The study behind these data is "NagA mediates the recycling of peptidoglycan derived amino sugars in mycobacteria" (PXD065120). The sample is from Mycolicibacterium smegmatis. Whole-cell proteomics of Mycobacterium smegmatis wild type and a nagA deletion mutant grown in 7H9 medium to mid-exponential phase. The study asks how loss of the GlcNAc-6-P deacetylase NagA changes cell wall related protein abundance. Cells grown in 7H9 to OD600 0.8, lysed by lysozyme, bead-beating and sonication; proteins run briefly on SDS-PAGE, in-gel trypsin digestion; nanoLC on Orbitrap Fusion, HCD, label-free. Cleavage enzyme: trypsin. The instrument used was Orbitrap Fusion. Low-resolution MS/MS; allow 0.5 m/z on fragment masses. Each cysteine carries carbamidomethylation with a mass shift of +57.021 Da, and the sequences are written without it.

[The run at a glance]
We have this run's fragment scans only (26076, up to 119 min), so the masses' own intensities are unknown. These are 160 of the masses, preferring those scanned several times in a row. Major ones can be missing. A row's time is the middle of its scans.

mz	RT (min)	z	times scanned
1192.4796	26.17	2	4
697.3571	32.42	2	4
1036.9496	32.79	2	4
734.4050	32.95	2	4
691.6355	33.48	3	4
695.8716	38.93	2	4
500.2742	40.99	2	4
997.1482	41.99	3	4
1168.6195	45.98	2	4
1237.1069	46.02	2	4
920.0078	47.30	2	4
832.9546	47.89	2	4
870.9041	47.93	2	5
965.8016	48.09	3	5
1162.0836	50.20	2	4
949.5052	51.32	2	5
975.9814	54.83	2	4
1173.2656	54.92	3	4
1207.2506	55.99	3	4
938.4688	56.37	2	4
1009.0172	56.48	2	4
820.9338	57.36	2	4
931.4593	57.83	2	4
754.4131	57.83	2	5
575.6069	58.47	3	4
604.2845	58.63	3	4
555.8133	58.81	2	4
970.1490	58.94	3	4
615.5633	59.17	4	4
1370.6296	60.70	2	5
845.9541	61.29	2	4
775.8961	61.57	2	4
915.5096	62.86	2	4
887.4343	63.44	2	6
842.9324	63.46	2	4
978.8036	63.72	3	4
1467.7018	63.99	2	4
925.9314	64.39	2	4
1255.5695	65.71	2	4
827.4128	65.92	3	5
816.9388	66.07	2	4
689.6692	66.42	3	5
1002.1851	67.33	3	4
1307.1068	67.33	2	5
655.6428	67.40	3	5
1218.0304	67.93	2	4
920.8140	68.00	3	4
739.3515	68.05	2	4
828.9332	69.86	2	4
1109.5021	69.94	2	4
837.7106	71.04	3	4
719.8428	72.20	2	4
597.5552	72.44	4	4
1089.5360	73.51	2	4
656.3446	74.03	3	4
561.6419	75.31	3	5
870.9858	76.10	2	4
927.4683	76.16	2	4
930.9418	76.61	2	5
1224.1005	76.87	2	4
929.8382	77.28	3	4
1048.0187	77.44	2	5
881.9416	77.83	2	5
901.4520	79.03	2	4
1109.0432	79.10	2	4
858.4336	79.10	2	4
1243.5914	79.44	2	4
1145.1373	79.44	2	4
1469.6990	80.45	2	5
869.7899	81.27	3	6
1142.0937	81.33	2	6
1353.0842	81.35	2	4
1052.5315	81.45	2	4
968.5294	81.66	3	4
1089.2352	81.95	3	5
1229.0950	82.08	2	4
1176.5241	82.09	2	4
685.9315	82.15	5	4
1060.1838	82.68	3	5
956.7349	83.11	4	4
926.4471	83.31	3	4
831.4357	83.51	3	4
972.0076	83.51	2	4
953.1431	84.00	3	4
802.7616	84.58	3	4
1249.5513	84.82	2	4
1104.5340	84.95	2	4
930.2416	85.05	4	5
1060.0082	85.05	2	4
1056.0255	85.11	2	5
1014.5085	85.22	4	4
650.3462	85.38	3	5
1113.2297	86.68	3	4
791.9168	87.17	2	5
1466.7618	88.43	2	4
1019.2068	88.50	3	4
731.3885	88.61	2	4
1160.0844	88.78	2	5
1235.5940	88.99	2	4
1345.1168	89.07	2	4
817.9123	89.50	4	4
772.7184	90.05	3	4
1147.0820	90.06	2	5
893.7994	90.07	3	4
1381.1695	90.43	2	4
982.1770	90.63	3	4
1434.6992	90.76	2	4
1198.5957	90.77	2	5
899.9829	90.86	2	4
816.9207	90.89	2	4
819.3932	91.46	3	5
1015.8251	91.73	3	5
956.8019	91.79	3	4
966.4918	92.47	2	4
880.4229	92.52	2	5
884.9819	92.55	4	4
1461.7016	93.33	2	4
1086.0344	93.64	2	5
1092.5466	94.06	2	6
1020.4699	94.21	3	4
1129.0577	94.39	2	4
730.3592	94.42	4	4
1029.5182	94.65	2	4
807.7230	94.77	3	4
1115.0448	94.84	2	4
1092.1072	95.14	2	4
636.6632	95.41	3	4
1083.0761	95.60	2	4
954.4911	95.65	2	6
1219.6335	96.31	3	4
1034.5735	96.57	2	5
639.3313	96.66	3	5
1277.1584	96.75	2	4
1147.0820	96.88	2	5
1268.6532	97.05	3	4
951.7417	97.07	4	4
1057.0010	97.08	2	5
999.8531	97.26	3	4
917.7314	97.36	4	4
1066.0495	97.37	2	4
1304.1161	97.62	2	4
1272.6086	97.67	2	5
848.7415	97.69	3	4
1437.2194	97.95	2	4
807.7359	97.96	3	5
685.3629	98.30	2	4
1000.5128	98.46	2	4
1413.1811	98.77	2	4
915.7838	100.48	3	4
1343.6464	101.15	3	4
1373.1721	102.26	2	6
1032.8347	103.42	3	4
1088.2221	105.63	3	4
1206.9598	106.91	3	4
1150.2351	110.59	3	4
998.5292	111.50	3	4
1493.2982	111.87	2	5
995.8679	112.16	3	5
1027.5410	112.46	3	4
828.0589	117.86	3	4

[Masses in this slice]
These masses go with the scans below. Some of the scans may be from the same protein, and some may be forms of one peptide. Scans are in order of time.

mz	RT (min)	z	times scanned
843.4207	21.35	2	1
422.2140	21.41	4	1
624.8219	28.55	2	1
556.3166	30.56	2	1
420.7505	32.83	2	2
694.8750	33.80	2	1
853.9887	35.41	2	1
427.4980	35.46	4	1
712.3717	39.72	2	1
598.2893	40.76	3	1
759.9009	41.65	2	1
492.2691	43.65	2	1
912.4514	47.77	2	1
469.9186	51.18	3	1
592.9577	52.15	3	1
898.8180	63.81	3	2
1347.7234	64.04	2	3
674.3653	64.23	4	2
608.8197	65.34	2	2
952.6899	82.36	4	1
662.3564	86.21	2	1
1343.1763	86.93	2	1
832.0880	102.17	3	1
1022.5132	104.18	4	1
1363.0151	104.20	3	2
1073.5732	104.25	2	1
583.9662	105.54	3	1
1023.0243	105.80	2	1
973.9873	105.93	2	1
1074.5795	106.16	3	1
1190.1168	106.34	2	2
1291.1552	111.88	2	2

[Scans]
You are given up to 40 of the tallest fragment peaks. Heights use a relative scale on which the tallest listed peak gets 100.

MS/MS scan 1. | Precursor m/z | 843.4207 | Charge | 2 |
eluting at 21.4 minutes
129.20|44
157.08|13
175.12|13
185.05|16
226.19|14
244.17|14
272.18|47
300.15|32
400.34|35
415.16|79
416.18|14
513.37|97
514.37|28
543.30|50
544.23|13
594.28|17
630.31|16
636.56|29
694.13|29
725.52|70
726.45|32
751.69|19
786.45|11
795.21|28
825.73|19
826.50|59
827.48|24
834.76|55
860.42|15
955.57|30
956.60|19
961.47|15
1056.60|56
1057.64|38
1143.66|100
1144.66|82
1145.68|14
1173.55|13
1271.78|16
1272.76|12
Assignments: 175.12 (y1); 400.34 (y3); 513.37 (y4); 725.52 (y6); 826.50 (y7); 955.57 (y8); 1056.60 (y9); 1143.66 (y10); 1271.78 (y11); 636.56 (y11++); 694.13 (y12++); 751.69 (y13++); 795.21 (y14++); 185.05 (b2); 300.15 (b3); 415.16 (b4); 543.30 (b5); 630.31 (b6); 860.42 (b8); 961.47 (b9); 1173.55 (b11); 157.08 (a2); 272.18 (y2 or a3); 834.76 (p-H2O++); 416.18 (b4 isotope); 514.37 (y4 isotope); 544.23 (b5 isotope); 726.45 (y6 isotope); 827.48 (y7 isotope); 956.60 (y8 isotope); 1057.64 (y9 isotope); 1144.66 (y10 isotope); 1272.76 (y11 isotope)
Candidate sequences:
1. PSDDKSTETPDIKPR (99%)
From: Dihydroxy-acid dehydratase (ilvD, I7FCR6)

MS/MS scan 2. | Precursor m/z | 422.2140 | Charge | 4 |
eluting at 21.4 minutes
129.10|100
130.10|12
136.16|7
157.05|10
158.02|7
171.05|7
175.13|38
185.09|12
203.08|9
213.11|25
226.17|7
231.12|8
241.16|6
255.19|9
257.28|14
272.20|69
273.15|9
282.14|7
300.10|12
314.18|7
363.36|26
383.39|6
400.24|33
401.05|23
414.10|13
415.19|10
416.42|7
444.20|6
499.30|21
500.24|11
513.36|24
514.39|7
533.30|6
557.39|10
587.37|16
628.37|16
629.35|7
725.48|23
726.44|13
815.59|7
The same neutral mass as scan 1, at another charge and at about the same time. Recurring here: scan 1's b2, b3, y1, y3, y4 and y6.
Assignments: 175.13 (y1); 272.20 (y2); 400.24 (y3); 513.36 (y4); 257.28 (y4++); 628.37 (y5); 725.48 (y6); 363.36 (y6++); 414.10 (y7++); 185.09 (b2); 300.10 (b3); 587.37 (b11++); 255.19 (y2-NH3); 282.14 (b3-H2O); 157.05 (a2 or y1-H2O); 514.39 (y4 isotope); 629.35 (y5 isotope); 726.44 (y6 isotope)
Candidate sequences:
1. PSDDKSTETPDIKPR (99%)
From: Dihydroxy-acid dehydratase (ilvD, I7FCR6)

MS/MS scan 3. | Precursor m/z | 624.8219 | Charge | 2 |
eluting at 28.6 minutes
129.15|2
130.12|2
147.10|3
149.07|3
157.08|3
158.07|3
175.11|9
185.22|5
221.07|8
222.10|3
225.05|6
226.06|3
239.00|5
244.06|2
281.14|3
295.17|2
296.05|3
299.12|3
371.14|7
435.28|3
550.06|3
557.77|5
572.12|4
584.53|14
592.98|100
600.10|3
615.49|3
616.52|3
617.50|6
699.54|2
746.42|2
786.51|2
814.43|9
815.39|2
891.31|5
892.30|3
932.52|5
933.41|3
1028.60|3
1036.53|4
Assignments: 175.11 (y1); 435.28 (y3); 244.06 (b2); 699.54 (b7); 814.43 (b8); 157.08 (y1-H2O); 158.07 (y1-NH3); 129.15 (a1); 786.51 (a8); 815.39 (b8 isotope)
Candidate sequences:
1. RSGEAVVDM[+15.9949]LR (90%)
From: Dihydroxy-acid dehydratase (ilvD, I7FCR6)

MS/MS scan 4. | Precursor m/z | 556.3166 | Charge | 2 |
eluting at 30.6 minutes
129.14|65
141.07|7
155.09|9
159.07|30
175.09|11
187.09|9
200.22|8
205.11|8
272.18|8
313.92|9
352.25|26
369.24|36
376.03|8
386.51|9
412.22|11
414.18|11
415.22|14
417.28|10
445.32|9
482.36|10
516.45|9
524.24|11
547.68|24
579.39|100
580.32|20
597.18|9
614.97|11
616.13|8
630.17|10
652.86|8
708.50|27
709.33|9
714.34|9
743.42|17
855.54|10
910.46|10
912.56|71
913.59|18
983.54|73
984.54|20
Assignments: 175.09 (y1); 272.18 (y2); 369.24 (y3); 482.36 (y4); 579.39 (y5); 708.50 (y6); 855.54 (y7); 912.56 (y8); 983.54 (y9); 200.22 (b2); 743.42 (b7); 352.25 (y3-NH3); 580.32 (y5 isotope); 709.33 (y6 isotope); 913.59 (y8 isotope); 984.54 (y9 isotope)
Candidate sequences:
1. KAGFEPLPPR (99%)
From: Dihydroxy-acid dehydratase (ilvD, I7FCR6)

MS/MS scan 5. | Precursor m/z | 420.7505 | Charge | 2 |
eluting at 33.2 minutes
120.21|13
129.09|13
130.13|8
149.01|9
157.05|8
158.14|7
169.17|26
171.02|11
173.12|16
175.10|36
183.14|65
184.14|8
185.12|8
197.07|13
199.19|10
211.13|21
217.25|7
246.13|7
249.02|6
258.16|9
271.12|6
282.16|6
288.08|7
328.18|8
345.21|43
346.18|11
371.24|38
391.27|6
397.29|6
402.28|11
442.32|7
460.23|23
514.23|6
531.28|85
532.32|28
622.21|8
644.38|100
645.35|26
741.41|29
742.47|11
Assignments: 175.10 (y1); 258.16 (b3); 157.05 (y1-H2O); 442.32 (a5); 371.24 (y3 or b4)
Candidate sequences:
1. AADIVPVR (60%)
From: Primosomal protein (MSMEI_1644, I7G4K7), if the peptide is right

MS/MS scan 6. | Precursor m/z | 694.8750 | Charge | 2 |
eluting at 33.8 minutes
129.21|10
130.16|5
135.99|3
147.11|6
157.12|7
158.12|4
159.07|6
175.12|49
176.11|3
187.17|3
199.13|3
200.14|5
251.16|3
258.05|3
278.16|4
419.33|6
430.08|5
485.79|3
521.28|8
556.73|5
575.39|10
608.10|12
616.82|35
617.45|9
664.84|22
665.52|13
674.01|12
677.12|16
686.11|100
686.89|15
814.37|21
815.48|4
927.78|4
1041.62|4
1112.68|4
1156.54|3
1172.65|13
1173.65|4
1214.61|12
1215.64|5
Compared with scan 3, the neutral mass is about 140.11 Da heavier. Shared peaks include scan 3's b8 and y1. Moved by the same mass: that scan's y3 to 575.39 (y4 here).
Assignments: 175.12 (y1); 575.39 (y4); 616.82 (y11++); 430.08 (b4); 814.37 (b8); 1214.61 (b11); 157.12 (y1-H2O); 1041.62 (b10-NH3); 129.21 (a1); 608.10 (b11++ or y11-H2O++); 686.11 (p-H2O++); 815.48 (b8 isotope)
Candidate sequences:
1. RSGEAVVDMLRR (90%)
From: Dihydroxy-acid dehydratase (ilvD, I7FCR6)

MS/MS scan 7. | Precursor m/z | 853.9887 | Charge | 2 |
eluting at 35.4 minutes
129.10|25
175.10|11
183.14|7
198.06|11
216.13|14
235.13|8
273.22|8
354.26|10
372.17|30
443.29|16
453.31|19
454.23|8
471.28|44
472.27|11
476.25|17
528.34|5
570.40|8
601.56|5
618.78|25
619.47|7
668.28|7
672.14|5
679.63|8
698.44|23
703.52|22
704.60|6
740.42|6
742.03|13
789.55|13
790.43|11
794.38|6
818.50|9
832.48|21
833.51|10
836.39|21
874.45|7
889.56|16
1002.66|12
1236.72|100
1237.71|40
Assignments: 175.10 (y1); 476.25 (y4); 703.52 (y6); 1002.66 (y9); 570.40 (y10++); 1236.72 (y11); 618.78 (y11++); 668.28 (y12++); 372.17 (b4); 471.28 (b5); 354.26 (b4-H2O); 453.31 (b5-H2O); 129.10 (a2); 216.13 (a3); 443.29 (a5); 818.50 (y7 or b8); 889.56 (y8 or b9); 472.27 (b5 isotope); 704.60 (y6 isotope); 1237.71 (y11 isotope)
Candidate sequences:
1. VGSKVPHLADVKPFGR (99%)
From: Dihydroxy-acid dehydratase (ilvD, I7FCR6)

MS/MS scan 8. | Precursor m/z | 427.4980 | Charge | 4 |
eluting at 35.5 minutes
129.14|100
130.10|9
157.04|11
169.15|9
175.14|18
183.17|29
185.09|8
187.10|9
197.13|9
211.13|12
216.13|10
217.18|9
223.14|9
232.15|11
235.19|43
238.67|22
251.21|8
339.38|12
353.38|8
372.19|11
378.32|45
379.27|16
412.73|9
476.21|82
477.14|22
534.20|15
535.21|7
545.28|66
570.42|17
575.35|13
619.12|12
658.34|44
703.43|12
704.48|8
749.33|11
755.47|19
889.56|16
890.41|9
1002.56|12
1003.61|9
The same neutral mass as scan 7, at another charge and at about the same time. Recurring here: that scan's b4, y1, y4, y6, y9, y10++ and y11++.
Assignments: 175.14 (y1); 232.15 (y2); 476.21 (y4); 238.67 (y4++); 703.43 (y6); 1002.56 (y9); 570.42 (y10++); 619.12 (y11++); 157.04 (b2); 372.19 (b4); 187.10 (b4++); 353.38 (b7++); 129.14 (a2); 216.13 (a3); 889.56 (b9 or y8); 477.14 (y4 isotope); 1003.61 (y9 isotope)
Candidate sequences:
1. VGSKVPHLADVKPFGR (99%)
From: Dihydroxy-acid dehydratase (ilvD, I7FCR6)

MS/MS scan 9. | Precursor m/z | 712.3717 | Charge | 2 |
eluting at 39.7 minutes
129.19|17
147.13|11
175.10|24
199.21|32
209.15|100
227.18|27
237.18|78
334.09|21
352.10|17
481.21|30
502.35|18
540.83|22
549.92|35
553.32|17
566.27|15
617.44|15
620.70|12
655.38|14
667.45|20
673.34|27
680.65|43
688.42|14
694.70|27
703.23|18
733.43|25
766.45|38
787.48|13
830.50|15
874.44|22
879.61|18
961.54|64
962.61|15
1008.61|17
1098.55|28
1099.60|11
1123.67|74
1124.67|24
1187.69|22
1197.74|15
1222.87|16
Assignments: 175.10 (y1); 617.44 (y5); 830.50 (y8); 1187.69 (y11); 237.18 (b2); 352.10 (b3); 481.21 (b4); 334.09 (b3-H2O); 209.15 (a2); 566.27 (a5); 502.35 (y4-H2O or b10++); 703.23 (p-H2O++)
Candidate sequences:
1. HVDEIGGVPVVM[+15.9949]R (99%)
From: Dihydroxy-acid dehydratase (ilvD, I7FCR6)

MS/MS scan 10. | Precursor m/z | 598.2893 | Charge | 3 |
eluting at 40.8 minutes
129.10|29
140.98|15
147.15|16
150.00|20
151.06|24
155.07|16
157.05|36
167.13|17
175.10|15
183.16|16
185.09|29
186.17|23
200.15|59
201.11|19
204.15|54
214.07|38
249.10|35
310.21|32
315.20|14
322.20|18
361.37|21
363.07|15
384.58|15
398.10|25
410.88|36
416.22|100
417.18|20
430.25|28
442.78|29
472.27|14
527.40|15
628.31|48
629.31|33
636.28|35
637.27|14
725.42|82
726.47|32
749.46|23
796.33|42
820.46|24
Assignments: 147.15 (y1); 204.15 (y2); 416.22 (y4); 628.31 (y6); 725.42 (y7); 796.33 (y8); 410.88 (y12+++); 249.10 (b2); 442.78 (b8++); 129.10 (y1-H2O); 417.18 (y4 isotope); 726.47 (y7 isotope)
Candidate sequences:
1. TM[+15.9949]AENLAHIAPPDPDGK (99%)
From: Dihydroxy-acid dehydratase (ilvD, I7FCR6)

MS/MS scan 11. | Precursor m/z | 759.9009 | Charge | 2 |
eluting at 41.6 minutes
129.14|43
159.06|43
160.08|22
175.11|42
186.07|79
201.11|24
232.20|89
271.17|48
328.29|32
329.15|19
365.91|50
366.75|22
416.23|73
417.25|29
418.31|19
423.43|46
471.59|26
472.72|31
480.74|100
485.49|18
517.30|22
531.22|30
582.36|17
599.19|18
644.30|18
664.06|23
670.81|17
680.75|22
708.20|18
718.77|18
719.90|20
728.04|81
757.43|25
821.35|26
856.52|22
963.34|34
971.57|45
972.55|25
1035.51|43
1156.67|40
Assignments: 175.11 (y1); 232.20 (y2); 708.20 (y6); 821.35 (y7); 1035.51 (y9); 129.14 (b2); 186.07 (b3); 599.19 (b7); 644.30 (b13++); 271.17 (a4); 582.36 (y10++ or b7-NH3)
Candidate sequences:
1. GAGLGKDVLLM[+15.9949]TDGR (99%)
From: Dihydroxy-acid dehydratase (ilvD, I7FCR6)

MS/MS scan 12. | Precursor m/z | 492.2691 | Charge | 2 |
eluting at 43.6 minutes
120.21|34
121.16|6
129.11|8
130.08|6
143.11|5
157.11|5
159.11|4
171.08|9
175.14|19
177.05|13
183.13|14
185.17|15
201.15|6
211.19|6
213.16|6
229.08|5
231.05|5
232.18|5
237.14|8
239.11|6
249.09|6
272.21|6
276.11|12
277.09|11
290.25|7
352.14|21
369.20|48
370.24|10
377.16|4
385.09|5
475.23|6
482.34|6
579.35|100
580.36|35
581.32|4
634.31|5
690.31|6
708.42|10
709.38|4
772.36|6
Against scan 4, this peptide measures about 128.10 Da lighter. The peaks in common include scan 4's y1, y2, y3, y4, y5 and y6.
Assignments: 175.14 (y1); 272.21 (y2); 369.20 (y3); 482.34 (y4); 579.35 (y5); 290.25 (y5++); 708.42 (y6); 129.11 (b2); 276.11 (b3); 157.11 (y1-H2O); 352.14 (y3-NH3); 690.31 (y6-H2O); 377.16 (a4); 120.21 (Imm-F); 370.24 (y3 isotope); 580.36 (y5 isotope); 709.38 (y6 isotope)
Candidate sequences:
1. AGFEPLPPR (99%)
From: Dihydroxy-acid dehydratase (ilvD, I7FCR6)

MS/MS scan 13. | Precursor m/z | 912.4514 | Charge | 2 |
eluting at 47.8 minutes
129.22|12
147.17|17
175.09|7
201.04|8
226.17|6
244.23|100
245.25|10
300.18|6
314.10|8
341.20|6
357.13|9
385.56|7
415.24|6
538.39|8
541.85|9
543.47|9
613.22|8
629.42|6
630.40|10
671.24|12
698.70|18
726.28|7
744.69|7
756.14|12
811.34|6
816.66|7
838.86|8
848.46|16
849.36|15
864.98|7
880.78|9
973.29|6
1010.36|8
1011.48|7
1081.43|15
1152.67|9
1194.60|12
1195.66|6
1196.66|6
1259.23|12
Assignments: 147.17 (y1); 244.23 (y2); 357.13 (y3); 543.47 (y5); 630.40 (y6); 698.70 (y14++); 300.18 (b3); 811.34 (b8); 1010.36 (b10); 1081.43 (b11); 1194.60 (b12); 129.22 (y1-H2O); 226.17 (y2-H2O); 613.22 (y6-NH3); 201.04 (a2); 538.39 (a5); 1195.66 (b12 isotope)
Candidate sequences:
1. EVAEHGGMAQAISEGIPK (99%)
From: Probable methylmalonyl-CoA mutase large subunit (MSMEG_3159, A0QX36)

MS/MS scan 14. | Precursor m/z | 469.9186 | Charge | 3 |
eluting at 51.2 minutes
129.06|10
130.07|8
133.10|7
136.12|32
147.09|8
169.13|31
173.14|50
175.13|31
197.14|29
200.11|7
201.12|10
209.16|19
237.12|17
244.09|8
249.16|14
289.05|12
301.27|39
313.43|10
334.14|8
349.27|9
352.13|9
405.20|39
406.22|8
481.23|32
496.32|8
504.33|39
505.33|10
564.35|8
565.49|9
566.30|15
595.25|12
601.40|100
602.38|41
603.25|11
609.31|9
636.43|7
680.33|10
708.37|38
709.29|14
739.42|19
Compared with scan 9, the neutral mass is about 15.99 Da lighter. Shared peaks include that scan's b2, b3, b4 and y1. Moved by the same mass: that scan's y5 to 601.40.
Assignments: 175.13 (y1); 405.20 (y3); 504.33 (y4); 601.40 (y5); 301.27 (y5++); 237.12 (b2); 352.13 (b3); 481.23 (b4); 708.37 (b7); 334.14 (b3-H2O); 209.16 (a2); 566.30 (a5); 406.22 (y3 isotope); 505.33 (y4 isotope); 602.38 (y5 isotope); 709.29 (b7 isotope)
Candidate sequences:
1. HVDEIGGVPVVMR (99%)
From: Dihydroxy-acid dehydratase (ilvD, I7FCR6)

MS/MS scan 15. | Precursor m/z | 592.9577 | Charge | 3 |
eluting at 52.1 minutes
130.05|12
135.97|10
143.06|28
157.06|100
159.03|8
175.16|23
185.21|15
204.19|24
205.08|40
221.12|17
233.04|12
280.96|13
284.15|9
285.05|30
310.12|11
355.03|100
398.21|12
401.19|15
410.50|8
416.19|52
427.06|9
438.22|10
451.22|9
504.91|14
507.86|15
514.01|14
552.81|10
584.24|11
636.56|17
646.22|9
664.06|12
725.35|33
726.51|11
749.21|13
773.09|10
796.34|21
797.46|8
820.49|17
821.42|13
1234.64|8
Compared with scan 10, this peptide measures about 15.99 Da lighter. Recurring here: scan 10's y2, y4, y7 and y8. Shifted by that mass: scan 10's b2 to 233.04.
Assignments: 204.19 (y2); 416.19 (y4); 725.35 (y7); 796.34 (y8); 773.09 (y15++); 233.04 (b2); 130.05 (y1-NH3); 398.21 (y4-H2O); 664.06 (y13-H2O++); 205.08 (a2); 726.51 (y7 isotope); 797.46 (y8 isotope)
Candidate sequences:
1. TMAENLAHIAPPDPDGK (90%)
From: Dihydroxy-acid dehydratase (ilvD, I7FCR6)

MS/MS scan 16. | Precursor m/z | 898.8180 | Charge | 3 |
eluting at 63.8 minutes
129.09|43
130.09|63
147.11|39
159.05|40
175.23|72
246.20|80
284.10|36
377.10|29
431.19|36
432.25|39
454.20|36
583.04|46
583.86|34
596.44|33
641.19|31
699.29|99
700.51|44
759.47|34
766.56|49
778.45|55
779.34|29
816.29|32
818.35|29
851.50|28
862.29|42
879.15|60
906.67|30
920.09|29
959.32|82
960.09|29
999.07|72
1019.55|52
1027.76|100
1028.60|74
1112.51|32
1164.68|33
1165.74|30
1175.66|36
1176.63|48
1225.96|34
Assignments: 147.11 (y1); 246.20 (y2); 699.29 (y7); 1164.68 (y12); 583.04 (y12++); 959.32 (y20++); 1027.76 (y21++); 431.19 (b4); 641.19 (b6); 778.45 (b7); 906.67 (b18++); 1175.66 (b24++); 129.09 (y1-H2O); 779.34 (b7 isotope); 1165.74 (y12 isotope)
Candidate sequences:
1. AMNNPIHPTGGITILHGSLAPEGAVVK (90%)
From: Dihydroxy-acid dehydratase (ilvD, I7FCR6)

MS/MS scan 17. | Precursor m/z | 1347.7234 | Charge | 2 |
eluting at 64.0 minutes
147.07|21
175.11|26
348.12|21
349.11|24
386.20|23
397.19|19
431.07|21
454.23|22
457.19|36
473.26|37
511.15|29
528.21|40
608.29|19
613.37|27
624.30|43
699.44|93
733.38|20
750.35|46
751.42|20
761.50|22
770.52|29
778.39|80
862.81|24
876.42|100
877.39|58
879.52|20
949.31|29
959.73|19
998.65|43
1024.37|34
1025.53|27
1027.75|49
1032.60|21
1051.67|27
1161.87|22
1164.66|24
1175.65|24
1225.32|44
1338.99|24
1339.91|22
Same neutral mass as scan 16, in a different charge state and at about the same time. Recurring here: scan 16's b4, b7, y1, y7 and y12.
Assignments: 147.07 (y1); 473.26 (y5); 699.44 (y7); 770.52 (y8); 1164.66 (y12); 431.07 (b4); 528.21 (b5); 778.39 (b7); 998.65 (b20++); 1225.32 (b25++); 511.15 (b5-NH3); 624.30 (b6-NH3); 761.50 (b7-NH3); 175.11 (a2); 613.37 (a6); 750.35 (a7); 1175.65 (a12); 1027.75 (y21++ or y11); 1338.99 (p-H2O++)
Candidate sequences:
1. AMNNPIHPTGGITILHGSLAPEGAVVK (90%)
From: Dihydroxy-acid dehydratase (ilvD, I7FCR6)

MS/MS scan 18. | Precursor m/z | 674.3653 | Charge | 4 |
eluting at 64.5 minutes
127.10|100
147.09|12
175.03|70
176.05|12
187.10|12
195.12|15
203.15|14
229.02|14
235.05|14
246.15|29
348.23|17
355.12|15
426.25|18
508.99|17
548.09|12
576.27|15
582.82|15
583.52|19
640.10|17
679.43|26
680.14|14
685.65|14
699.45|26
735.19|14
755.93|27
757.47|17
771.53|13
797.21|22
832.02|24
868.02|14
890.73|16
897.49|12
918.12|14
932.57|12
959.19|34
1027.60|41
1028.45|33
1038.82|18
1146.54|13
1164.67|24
Same neutral mass as scan 16, in a different charge state. Shared peaks include that scan's y1, y2, y7, y12, y12++ and y20++.
Assignments: 147.09 (y1); 246.15 (y2); 699.45 (y7); 1027.60 (y11); 1164.67 (y12); 582.82 (y12++); 959.19 (y20++); 685.65 (y21+++); 203.15 (b2); 897.49 (b18-H2O++); 175.03 (a2); 1028.45 (y11 isotope)
Candidate sequences:
1. AMNNPIHPTGGITILHGSLAPEGAVVK (90%)
From: Dihydroxy-acid dehydratase (ilvD, I7FCR6)

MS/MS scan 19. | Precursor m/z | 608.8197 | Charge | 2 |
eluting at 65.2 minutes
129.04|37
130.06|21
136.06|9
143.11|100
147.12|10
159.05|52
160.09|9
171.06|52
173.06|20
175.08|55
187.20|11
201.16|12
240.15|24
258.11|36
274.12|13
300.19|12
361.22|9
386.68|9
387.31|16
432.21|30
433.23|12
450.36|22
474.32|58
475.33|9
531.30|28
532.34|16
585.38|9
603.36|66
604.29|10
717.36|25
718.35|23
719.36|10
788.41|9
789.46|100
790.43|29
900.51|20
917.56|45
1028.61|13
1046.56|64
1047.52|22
Assignments: 175.08 (y1); 274.12 (y2); 387.31 (y3); 474.32 (y4); 603.36 (y5); 789.46 (y6); 917.56 (y7); 1046.56 (y8); 171.06 (b2); 300.19 (b3); 585.38 (y5-H2O); 900.51 (y7-NH3); 450.36 (y7-H2O++); 1028.61 (y8-H2O); 143.11 (a2); 159.05 (Imm-W); 475.33 (y4 isotope); 604.29 (y5 isotope); 790.43 (y6 isotope); 1047.52 (y8 isotope)
Candidate sequences:
1. AVEQWESLVR (99%)
From: Primosomal protein (MSMEI_1644, I7G4K7)

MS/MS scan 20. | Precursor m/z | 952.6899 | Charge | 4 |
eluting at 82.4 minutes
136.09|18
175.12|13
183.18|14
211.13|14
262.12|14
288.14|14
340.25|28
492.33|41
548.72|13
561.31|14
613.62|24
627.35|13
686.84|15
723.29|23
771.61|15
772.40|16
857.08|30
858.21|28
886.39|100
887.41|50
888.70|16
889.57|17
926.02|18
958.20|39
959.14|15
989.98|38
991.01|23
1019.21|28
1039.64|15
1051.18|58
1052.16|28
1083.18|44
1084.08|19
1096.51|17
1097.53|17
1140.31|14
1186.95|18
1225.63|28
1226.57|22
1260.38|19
Assignments: 175.12 (y1); 262.12 (y2); 561.31 (y5); 989.98 (y18++); 1039.64 (y19++); 1083.18 (y20++); 723.29 (b8); 886.39 (b9); 492.33 (b10++); 1096.51 (b11); 548.72 (b11++); 1225.63 (b12); 613.62 (b12++); 686.84 (b13++ or y12++); 136.09 (Imm-Y); 887.41 (b9 isotope); 1226.57 (b12 isotope)
Candidate sequences:
1. DGVHEAGGYPLEFGTISVSDGISM[+15.9949]GHEGM[+15.9949]HFSLVSR (90%)
From: Dihydroxy-acid dehydratase (ilvD, I7FCR6)

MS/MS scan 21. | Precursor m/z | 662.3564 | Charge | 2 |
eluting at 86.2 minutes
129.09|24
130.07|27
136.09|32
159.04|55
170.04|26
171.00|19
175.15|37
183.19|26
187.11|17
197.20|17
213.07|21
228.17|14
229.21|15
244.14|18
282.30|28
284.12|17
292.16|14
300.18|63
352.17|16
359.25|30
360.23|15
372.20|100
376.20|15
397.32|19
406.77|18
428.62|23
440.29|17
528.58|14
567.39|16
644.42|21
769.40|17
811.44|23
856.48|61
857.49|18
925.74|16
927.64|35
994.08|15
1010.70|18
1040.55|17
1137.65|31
Assignments: 175.15 (y1); 359.25 (y3); 644.42 (y6); 856.48 (y8); 927.64 (y9); 1040.55 (y10); 1137.65 (y11); 284.12 (b2); 397.32 (b3); 440.29 (a4); 857.49 (y8 isotope)
Candidate sequences:
1. WPLAPDAVDALR (99%)
From: Glycerol operon regulatory protein (MSMEG_2125, A0QU95)

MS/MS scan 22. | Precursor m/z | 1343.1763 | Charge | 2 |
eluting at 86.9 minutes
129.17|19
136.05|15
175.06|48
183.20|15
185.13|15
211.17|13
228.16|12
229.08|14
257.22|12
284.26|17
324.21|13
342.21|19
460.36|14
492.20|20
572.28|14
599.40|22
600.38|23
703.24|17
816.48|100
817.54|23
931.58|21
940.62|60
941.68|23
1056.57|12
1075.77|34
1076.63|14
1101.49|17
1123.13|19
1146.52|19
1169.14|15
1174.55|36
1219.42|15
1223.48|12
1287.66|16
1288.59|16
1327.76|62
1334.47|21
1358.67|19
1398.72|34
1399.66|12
Assignments: 175.06 (y1); 492.20 (y4); 816.48 (y8); 931.58 (y9); 1101.49 (y11); 1327.76 (y13); 1398.72 (y14); 1169.14 (y23++); 1174.55 (b12); 1287.66 (b13); 1358.67 (b14); 257.22 (y2-NH3); 703.24 (b8-H2O); 1146.52 (a12); 1334.47 (p-H2O++); 817.54 (y8 isotope); 1288.59 (b13 isotope); 1399.66 (y14 isotope)
Candidate sequences:
1. FSGGTTGLCVGHIAPEAVDGGPIAFVR (90%)
From: Dihydroxy-acid dehydratase (ilvD, I7FCR6)

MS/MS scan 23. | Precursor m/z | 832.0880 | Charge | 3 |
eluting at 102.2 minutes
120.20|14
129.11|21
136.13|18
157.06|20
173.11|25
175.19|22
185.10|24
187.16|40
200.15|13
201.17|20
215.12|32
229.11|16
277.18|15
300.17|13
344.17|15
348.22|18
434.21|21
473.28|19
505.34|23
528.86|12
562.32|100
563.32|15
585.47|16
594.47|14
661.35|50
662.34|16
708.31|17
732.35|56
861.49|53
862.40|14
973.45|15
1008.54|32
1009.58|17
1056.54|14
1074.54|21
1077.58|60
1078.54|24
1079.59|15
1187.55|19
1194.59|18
Assignments: 175.19 (y1); 434.21 (y3); 505.34 (y4); 562.32 (y5); 661.35 (y6); 732.35 (y7); 861.49 (y8); 1008.54 (y9); 1079.59 (y10); 1194.59 (y11); 215.12 (b2); 973.45 (b9); 1074.54 (b10); 1187.55 (b11); 594.47 (b11++); 708.31 (b13++); 1056.54 (b10-H2O); 585.47 (b11-H2O++); 187.16 (a2); 120.20 (Imm-F); 563.32 (y5 isotope); 662.34 (y6 isotope); 862.40 (y8 isotope); 1009.58 (y9 isotope)
Candidate sequences:
1. LTDGTEKEVTIIDAFEAVGACVR (99%)
From: Dihydroxy-acid dehydratase (ilvD, I7FCR6)

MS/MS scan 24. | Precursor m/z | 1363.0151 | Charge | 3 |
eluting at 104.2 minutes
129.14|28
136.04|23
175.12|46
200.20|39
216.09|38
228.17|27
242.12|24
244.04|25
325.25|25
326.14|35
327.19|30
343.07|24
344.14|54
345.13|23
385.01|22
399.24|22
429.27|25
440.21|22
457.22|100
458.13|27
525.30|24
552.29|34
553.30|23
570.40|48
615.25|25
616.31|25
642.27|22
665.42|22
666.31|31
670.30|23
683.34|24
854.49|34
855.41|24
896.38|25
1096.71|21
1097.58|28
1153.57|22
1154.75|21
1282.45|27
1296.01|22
Assignments: 175.12 (y1); 616.31 (y5); 854.49 (y7); 1153.57 (y9); 642.27 (y10++); 1096.71 (y18++); 216.09 (b2); 344.14 (b3); 457.22 (b4); 570.40 (b5); 683.34 (b6); 326.14 (b3-H2O); 440.21 (b4-NH3); 552.29 (b5-H2O); 665.42 (b6-H2O); 666.31 (b6-NH3); 429.27 (a4); 136.04 (Imm-Y); 458.13 (b4 isotope); 855.41 (y7 isotope)
Candidate sequences:
1. NTQLLLQQESGTTRPIDPWGGSYYVEWLTHQLAER (90%)
From: Probable methylmalonyl-CoA mutase large subunit (MSMEG_3159, A0QX36)

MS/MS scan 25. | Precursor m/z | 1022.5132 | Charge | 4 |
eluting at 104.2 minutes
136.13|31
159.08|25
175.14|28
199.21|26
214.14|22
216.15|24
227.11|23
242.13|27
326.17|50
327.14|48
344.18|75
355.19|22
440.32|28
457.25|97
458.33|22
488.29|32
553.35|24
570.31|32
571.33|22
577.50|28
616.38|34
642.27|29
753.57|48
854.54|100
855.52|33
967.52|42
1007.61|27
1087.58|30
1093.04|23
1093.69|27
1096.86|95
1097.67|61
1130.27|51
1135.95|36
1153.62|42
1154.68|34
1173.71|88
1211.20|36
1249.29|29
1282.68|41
Same neutral mass as scan 24, in a different charge state and at about the same time. Recurring here: scan 24's b3, b4, b5, y1, y5, y7, y9 and y18++.
Assignments: 175.14 (y1); 488.29 (y4); 616.38 (y5); 753.57 (y6); 854.54 (y7); 967.52 (y8); 1153.62 (y9); 577.50 (y9++); 1282.68 (y10); 1096.86 (y18++); 1007.61 (y26+++); 1093.04 (y28+++); 1135.95 (y29+++); 1173.71 (y30+++); 216.15 (b2); 344.18 (b3); 457.25 (b4); 570.31 (b5); 326.17 (b3-H2O); 440.32 (b4-NH3); 553.35 (b5-NH3); 136.13 (Imm-Y); 159.08 (Imm-W); 458.33 (b4 isotope); 855.52 (y7 isotope); 1154.68 (y9 isotope)
Candidate sequences:
1. NTQLLLQQESGTTRPIDPWGGSYYVEWLTHQLAER (90%)
From: Probable methylmalonyl-CoA mutase large subunit (MSMEG_3159, A0QX36)

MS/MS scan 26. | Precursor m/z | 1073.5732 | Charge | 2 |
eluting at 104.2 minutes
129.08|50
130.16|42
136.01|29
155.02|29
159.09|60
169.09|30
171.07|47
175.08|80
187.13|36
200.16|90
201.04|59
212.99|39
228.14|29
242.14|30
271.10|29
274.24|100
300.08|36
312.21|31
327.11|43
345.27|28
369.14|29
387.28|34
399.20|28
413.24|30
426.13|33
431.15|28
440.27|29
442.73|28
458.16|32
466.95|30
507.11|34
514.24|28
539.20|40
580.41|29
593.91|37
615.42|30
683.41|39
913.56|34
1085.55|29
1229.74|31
Assignments: 175.08 (y1); 274.24 (y2); 615.42 (y5); 187.13 (b2); 300.08 (b3); 387.28 (b4); 458.16 (b5); 169.09 (b2-H2O); 369.14 (b4-H2O); 440.27 (b5-H2O); 539.20 (b6-H2O); 159.09 (a2)
Candidate sequences:
1. ADISAVPTTFDQSVVLLDVR (90%)
From: Rhodanese-like domain protein (MSMEG_6425, A0R650)

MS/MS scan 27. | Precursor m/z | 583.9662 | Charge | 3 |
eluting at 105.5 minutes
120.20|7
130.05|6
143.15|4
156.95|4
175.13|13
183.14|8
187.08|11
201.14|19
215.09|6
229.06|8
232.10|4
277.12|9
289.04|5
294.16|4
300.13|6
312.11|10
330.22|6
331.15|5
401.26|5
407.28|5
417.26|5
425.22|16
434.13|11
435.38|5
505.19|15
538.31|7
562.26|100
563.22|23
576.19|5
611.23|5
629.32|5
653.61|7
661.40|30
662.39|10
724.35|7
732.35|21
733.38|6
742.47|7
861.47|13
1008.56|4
Compared with scan 23, this peptide measures about 744.37 Da lighter. Shared peaks include scan 23's y1, y3, y4, y5, y6, y7, y8 and y9. Shifted by that mass: scan 23's b9 to 229.06 (b2 here), b10 to 330.22 (b3 here).
Assignments: 175.13 (y1); 434.13 (y3); 505.19 (y4); 562.26 (y5); 661.40 (y6); 732.35 (y7); 861.47 (y8); 1008.56 (y9); 229.06 (b2); 330.22 (b3); 742.47 (b7); 417.26 (y3-NH3); 312.11 (b3-H2O); 425.22 (b4-H2O); 538.31 (b5-H2O); 724.35 (b7-H2O); 201.14 (a2); 120.20 (Imm-F); 563.22 (y5 isotope); 662.39 (y6 isotope); 733.38 (y7 isotope)
Candidate sequences:
1. EVTIIDAFEAVGACVR (99%)
From: Dihydroxy-acid dehydratase (ilvD, I7FCR6)

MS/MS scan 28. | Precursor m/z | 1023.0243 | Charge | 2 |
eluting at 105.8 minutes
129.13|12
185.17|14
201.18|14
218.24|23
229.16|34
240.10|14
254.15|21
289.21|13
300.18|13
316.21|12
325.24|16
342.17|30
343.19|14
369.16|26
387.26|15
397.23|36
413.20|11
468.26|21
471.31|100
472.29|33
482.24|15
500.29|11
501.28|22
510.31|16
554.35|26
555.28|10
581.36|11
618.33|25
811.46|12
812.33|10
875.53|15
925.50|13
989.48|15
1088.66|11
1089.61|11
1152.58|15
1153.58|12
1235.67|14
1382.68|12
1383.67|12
Assignments: 218.24 (y2); 471.31 (y5); 618.33 (y6); 989.48 (y10); 1152.58 (y11); 229.16 (b2); 342.17 (b3); 413.20 (b4); 500.29 (b5); 129.13 (y1-H2O); 300.18 (y3-NH3); 325.24 (b3-NH3); 482.24 (b5-H2O); 581.36 (b6-H2O); 201.18 (a2 or y2-NH3); 875.53 (y9 or b8-H2O); 472.29 (y5 isotope)
Candidate sequences:
1. LDLASVFFYNGSIM[+15.9949]PGVAK (99%)
From: Dihydroxy-acid dehydratase (ilvD, I7FCR6)

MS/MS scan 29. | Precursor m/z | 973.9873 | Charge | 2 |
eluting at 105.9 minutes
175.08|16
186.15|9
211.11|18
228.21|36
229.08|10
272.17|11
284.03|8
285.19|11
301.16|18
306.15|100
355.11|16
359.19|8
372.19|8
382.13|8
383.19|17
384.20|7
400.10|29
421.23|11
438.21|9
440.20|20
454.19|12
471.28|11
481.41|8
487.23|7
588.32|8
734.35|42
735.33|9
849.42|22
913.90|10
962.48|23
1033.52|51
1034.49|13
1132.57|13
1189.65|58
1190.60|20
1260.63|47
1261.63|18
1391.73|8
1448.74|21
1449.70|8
Assignments: 175.08 (y1); 306.15 (y2); 421.23 (y3); 734.35 (y6); 849.42 (y7); 962.48 (y8); 1033.52 (y9); 1132.57 (y10); 1189.65 (y11); 1260.63 (y12); 1391.73 (y13); 1448.74 (y14); 228.21 (b2); 285.19 (b3); 400.10 (b4); 211.11 (b2-NH3); 382.13 (b4-H2O); 383.19 (b4-NH3); 481.41 (b5-H2O); 372.19 (a4); 471.28 (a5); 735.33 (y6 isotope); 1034.49 (y9 isotope); 1190.60 (y11 isotope); 1261.63 (y12 isotope); 1449.70 (y14 isotope)
Candidate sequences:
1. VQGDVGMAGVAIDSILDMR (99%)
From: Probable methylmalonyl-CoA mutase large subunit (MSMEG_3159, A0QX36)

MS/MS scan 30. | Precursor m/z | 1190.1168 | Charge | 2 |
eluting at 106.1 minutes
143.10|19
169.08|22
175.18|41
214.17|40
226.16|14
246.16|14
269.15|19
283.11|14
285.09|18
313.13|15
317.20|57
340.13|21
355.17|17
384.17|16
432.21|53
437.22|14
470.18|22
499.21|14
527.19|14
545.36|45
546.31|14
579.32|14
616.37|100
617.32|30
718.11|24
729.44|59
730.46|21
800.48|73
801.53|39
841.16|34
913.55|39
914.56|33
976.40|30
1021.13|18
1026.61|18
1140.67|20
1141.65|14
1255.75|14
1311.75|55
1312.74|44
Assignments: 175.18 (y1); 246.16 (y2); 317.20 (y3); 432.21 (y4); 545.36 (y5); 616.37 (y6); 729.44 (y7); 800.48 (y8); 913.55 (y9); 1026.61 (y10); 1140.67 (y11); 1311.75 (y13); 143.10 (b2); 214.17 (b3); 285.09 (b4); 355.17 (b5-NH3); 579.32 (b8-H2O); 546.31 (y5 isotope); 617.32 (y6 isotope); 730.46 (y7 isotope); 801.53 (y8 isotope); 1141.65 (y11 isotope); 1312.74 (y13 isotope)
Candidate sequences:
1. AAAASGPAGEDGLGNNLLALAIDAAR (99%)
From: Probable methylmalonyl-CoA mutase large subunit (MSMEG_3159, A0QX36)

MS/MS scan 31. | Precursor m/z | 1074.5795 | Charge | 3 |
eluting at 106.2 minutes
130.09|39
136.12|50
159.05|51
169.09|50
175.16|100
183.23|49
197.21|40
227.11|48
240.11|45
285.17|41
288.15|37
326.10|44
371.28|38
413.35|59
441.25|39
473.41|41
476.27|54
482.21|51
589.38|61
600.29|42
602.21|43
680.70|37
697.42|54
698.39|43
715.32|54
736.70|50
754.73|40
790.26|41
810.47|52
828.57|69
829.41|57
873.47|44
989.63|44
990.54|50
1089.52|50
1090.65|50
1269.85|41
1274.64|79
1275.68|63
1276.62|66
Assignments: 175.16 (y1); 476.27 (y4); 589.38 (y5); 873.47 (y8); 1089.52 (y10); 1274.64 (y12); 602.21 (b5); 715.32 (b6); 828.57 (b7); 697.42 (b6-H2O); 136.12 (Imm-Y); 1275.68 (y12 isotope)
Candidate sequences:
1. YHSLTILPETLPAALEVVGQTDNGIIMAVR (90%)
From: Anthranilate synthase component II trpG (trpG, I7FCA3)

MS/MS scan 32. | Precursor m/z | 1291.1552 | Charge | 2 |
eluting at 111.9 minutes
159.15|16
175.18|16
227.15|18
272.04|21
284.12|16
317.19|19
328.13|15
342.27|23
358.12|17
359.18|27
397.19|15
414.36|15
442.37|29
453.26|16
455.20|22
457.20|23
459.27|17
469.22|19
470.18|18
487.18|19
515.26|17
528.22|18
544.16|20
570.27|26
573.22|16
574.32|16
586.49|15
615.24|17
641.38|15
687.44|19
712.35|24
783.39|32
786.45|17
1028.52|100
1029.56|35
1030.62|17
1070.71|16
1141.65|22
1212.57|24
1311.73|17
Assignments: 317.19 (y3); 459.27 (y5); 574.32 (y6); 687.44 (y7); 1141.65 (y11); 1212.57 (y12); 1311.73 (y13); 359.18 (b3); 515.26 (b5); 442.37 (y5-NH3); 783.39 (b8-NH3); 487.18 (a5); 1028.52 (y10 or b10); 159.15 (Imm-W)
Candidate sequences:
1. GWDGVVDAIDEIVAIPEDIDAAAVK (90%)
From: Primosomal protein (MSMEI_1644, I7G4K7)

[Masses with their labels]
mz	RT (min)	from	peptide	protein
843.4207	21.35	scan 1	PSDDKSTETPDIKPR	ilvD
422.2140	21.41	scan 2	PSDDKSTETPDIKPR	ilvD
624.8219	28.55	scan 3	RSGEAVVDM[+15.9949]LR	ilvD
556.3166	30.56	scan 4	KAGFEPLPPR	ilvD
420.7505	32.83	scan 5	AADIVPVR (uncertain)	Primosomal protein (I7G4K7), if the peptide is right
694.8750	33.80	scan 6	RSGEAVVDMLRR	ilvD
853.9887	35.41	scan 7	VGSKVPHLADVKPFGR	ilvD
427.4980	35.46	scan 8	VGSKVPHLADVKPFGR	ilvD
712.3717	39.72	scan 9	HVDEIGGVPVVM[+15.9949]R	ilvD
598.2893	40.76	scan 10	TM[+15.9949]AENLAHIAPPDPDGK	ilvD
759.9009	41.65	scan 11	GAGLGKDVLLM[+15.9949]TDGR	ilvD
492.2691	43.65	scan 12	AGFEPLPPR	ilvD
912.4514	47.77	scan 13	EVAEHGGMAQAISEGIPK	Probable methylmalonyl-CoA mutase large subunit (A0QX36)
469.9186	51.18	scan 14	HVDEIGGVPVVMR	ilvD
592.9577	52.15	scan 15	TMAENLAHIAPPDPDGK	ilvD
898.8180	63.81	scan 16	AMNNPIHPTGGITILHGSLAPEGAVVK	ilvD
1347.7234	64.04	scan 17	AMNNPIHPTGGITILHGSLAPEGAVVK	ilvD
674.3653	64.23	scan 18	AMNNPIHPTGGITILHGSLAPEGAVVK	ilvD
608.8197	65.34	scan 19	AVEQWESLVR	Primosomal protein (I7G4K7)
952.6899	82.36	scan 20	DGVHEAGGYPLEFGTISVSDGISM[+15.9949]GHEGM[+15.9949]HFSLVSR	ilvD
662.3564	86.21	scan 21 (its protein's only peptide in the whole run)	WPLAPDAVDALR	Glycerol operon regulatory protein (A0QU95) (rests on one peptide)
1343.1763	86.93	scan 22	FSGGTTGLCVGHIAPEAVDGGPIAFVR	ilvD
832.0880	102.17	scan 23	LTDGTEKEVTIIDAFEAVGACVR	ilvD
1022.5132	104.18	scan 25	NTQLLLQQESGTTRPIDPWGGSYYVEWLTHQLAER	Probable methylmalonyl-CoA mutase large subunit (A0QX36)
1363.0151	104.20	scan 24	NTQLLLQQESGTTRPIDPWGGSYYVEWLTHQLAER	Probable methylmalonyl-CoA mutase large subunit (A0QX36)
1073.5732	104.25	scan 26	ADISAVPTTFDQSVVLLDVR	Rhodanese-like domain protein (A0R650)
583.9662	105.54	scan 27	EVTIIDAFEAVGACVR	ilvD
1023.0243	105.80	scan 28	LDLASVFFYNGSIM[+15.9949]PGVAK	ilvD
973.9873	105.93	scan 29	VQGDVGMAGVAIDSILDMR	Probable methylmalonyl-CoA mutase large subunit (A0QX36)
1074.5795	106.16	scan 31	YHSLTILPETLPAALEVVGQTDNGIIMAVR	trpG
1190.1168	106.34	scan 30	AAAASGPAGEDGLGNNLLALAIDAAR	Probable methylmalonyl-CoA mutase large subunit (A0QX36)
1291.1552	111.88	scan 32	GWDGVVDAIDEIVAIPEDIDAAAVK	Primosomal protein (I7G4K7)

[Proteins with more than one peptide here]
- Scans 1, 2, 3, 4, 6, 7, 8, 9, 10, 11, 12, 14, 15, 16, 17, 18, 20, 22, 23, 27 and 28: 15 peptides of Dihydroxy-acid dehydratase (ilvD, I7FCR6). These scans cover residues 2-16, 73-108, 147-188, 249-260, 312-327, 332-344, 363-379, 383-409, 471-512 and 539-548 of its 571 residues.
- Scans 13, 24, 25, 29 and 30: 4 peptides of Probable methylmalonyl-CoA mutase large subunit (MSMEG_3159, A0QX36). These scans cover residues 149-167, 402-436, 443-460 and 535-560 of its 751 residues.
- Scans 19 and 32: 2 peptides of Primosomal protein (MSMEI_1644, I7G4K7). These scans cover residues 167-191 and 413-422 of its 431 residues. Scan 5 may belong here too.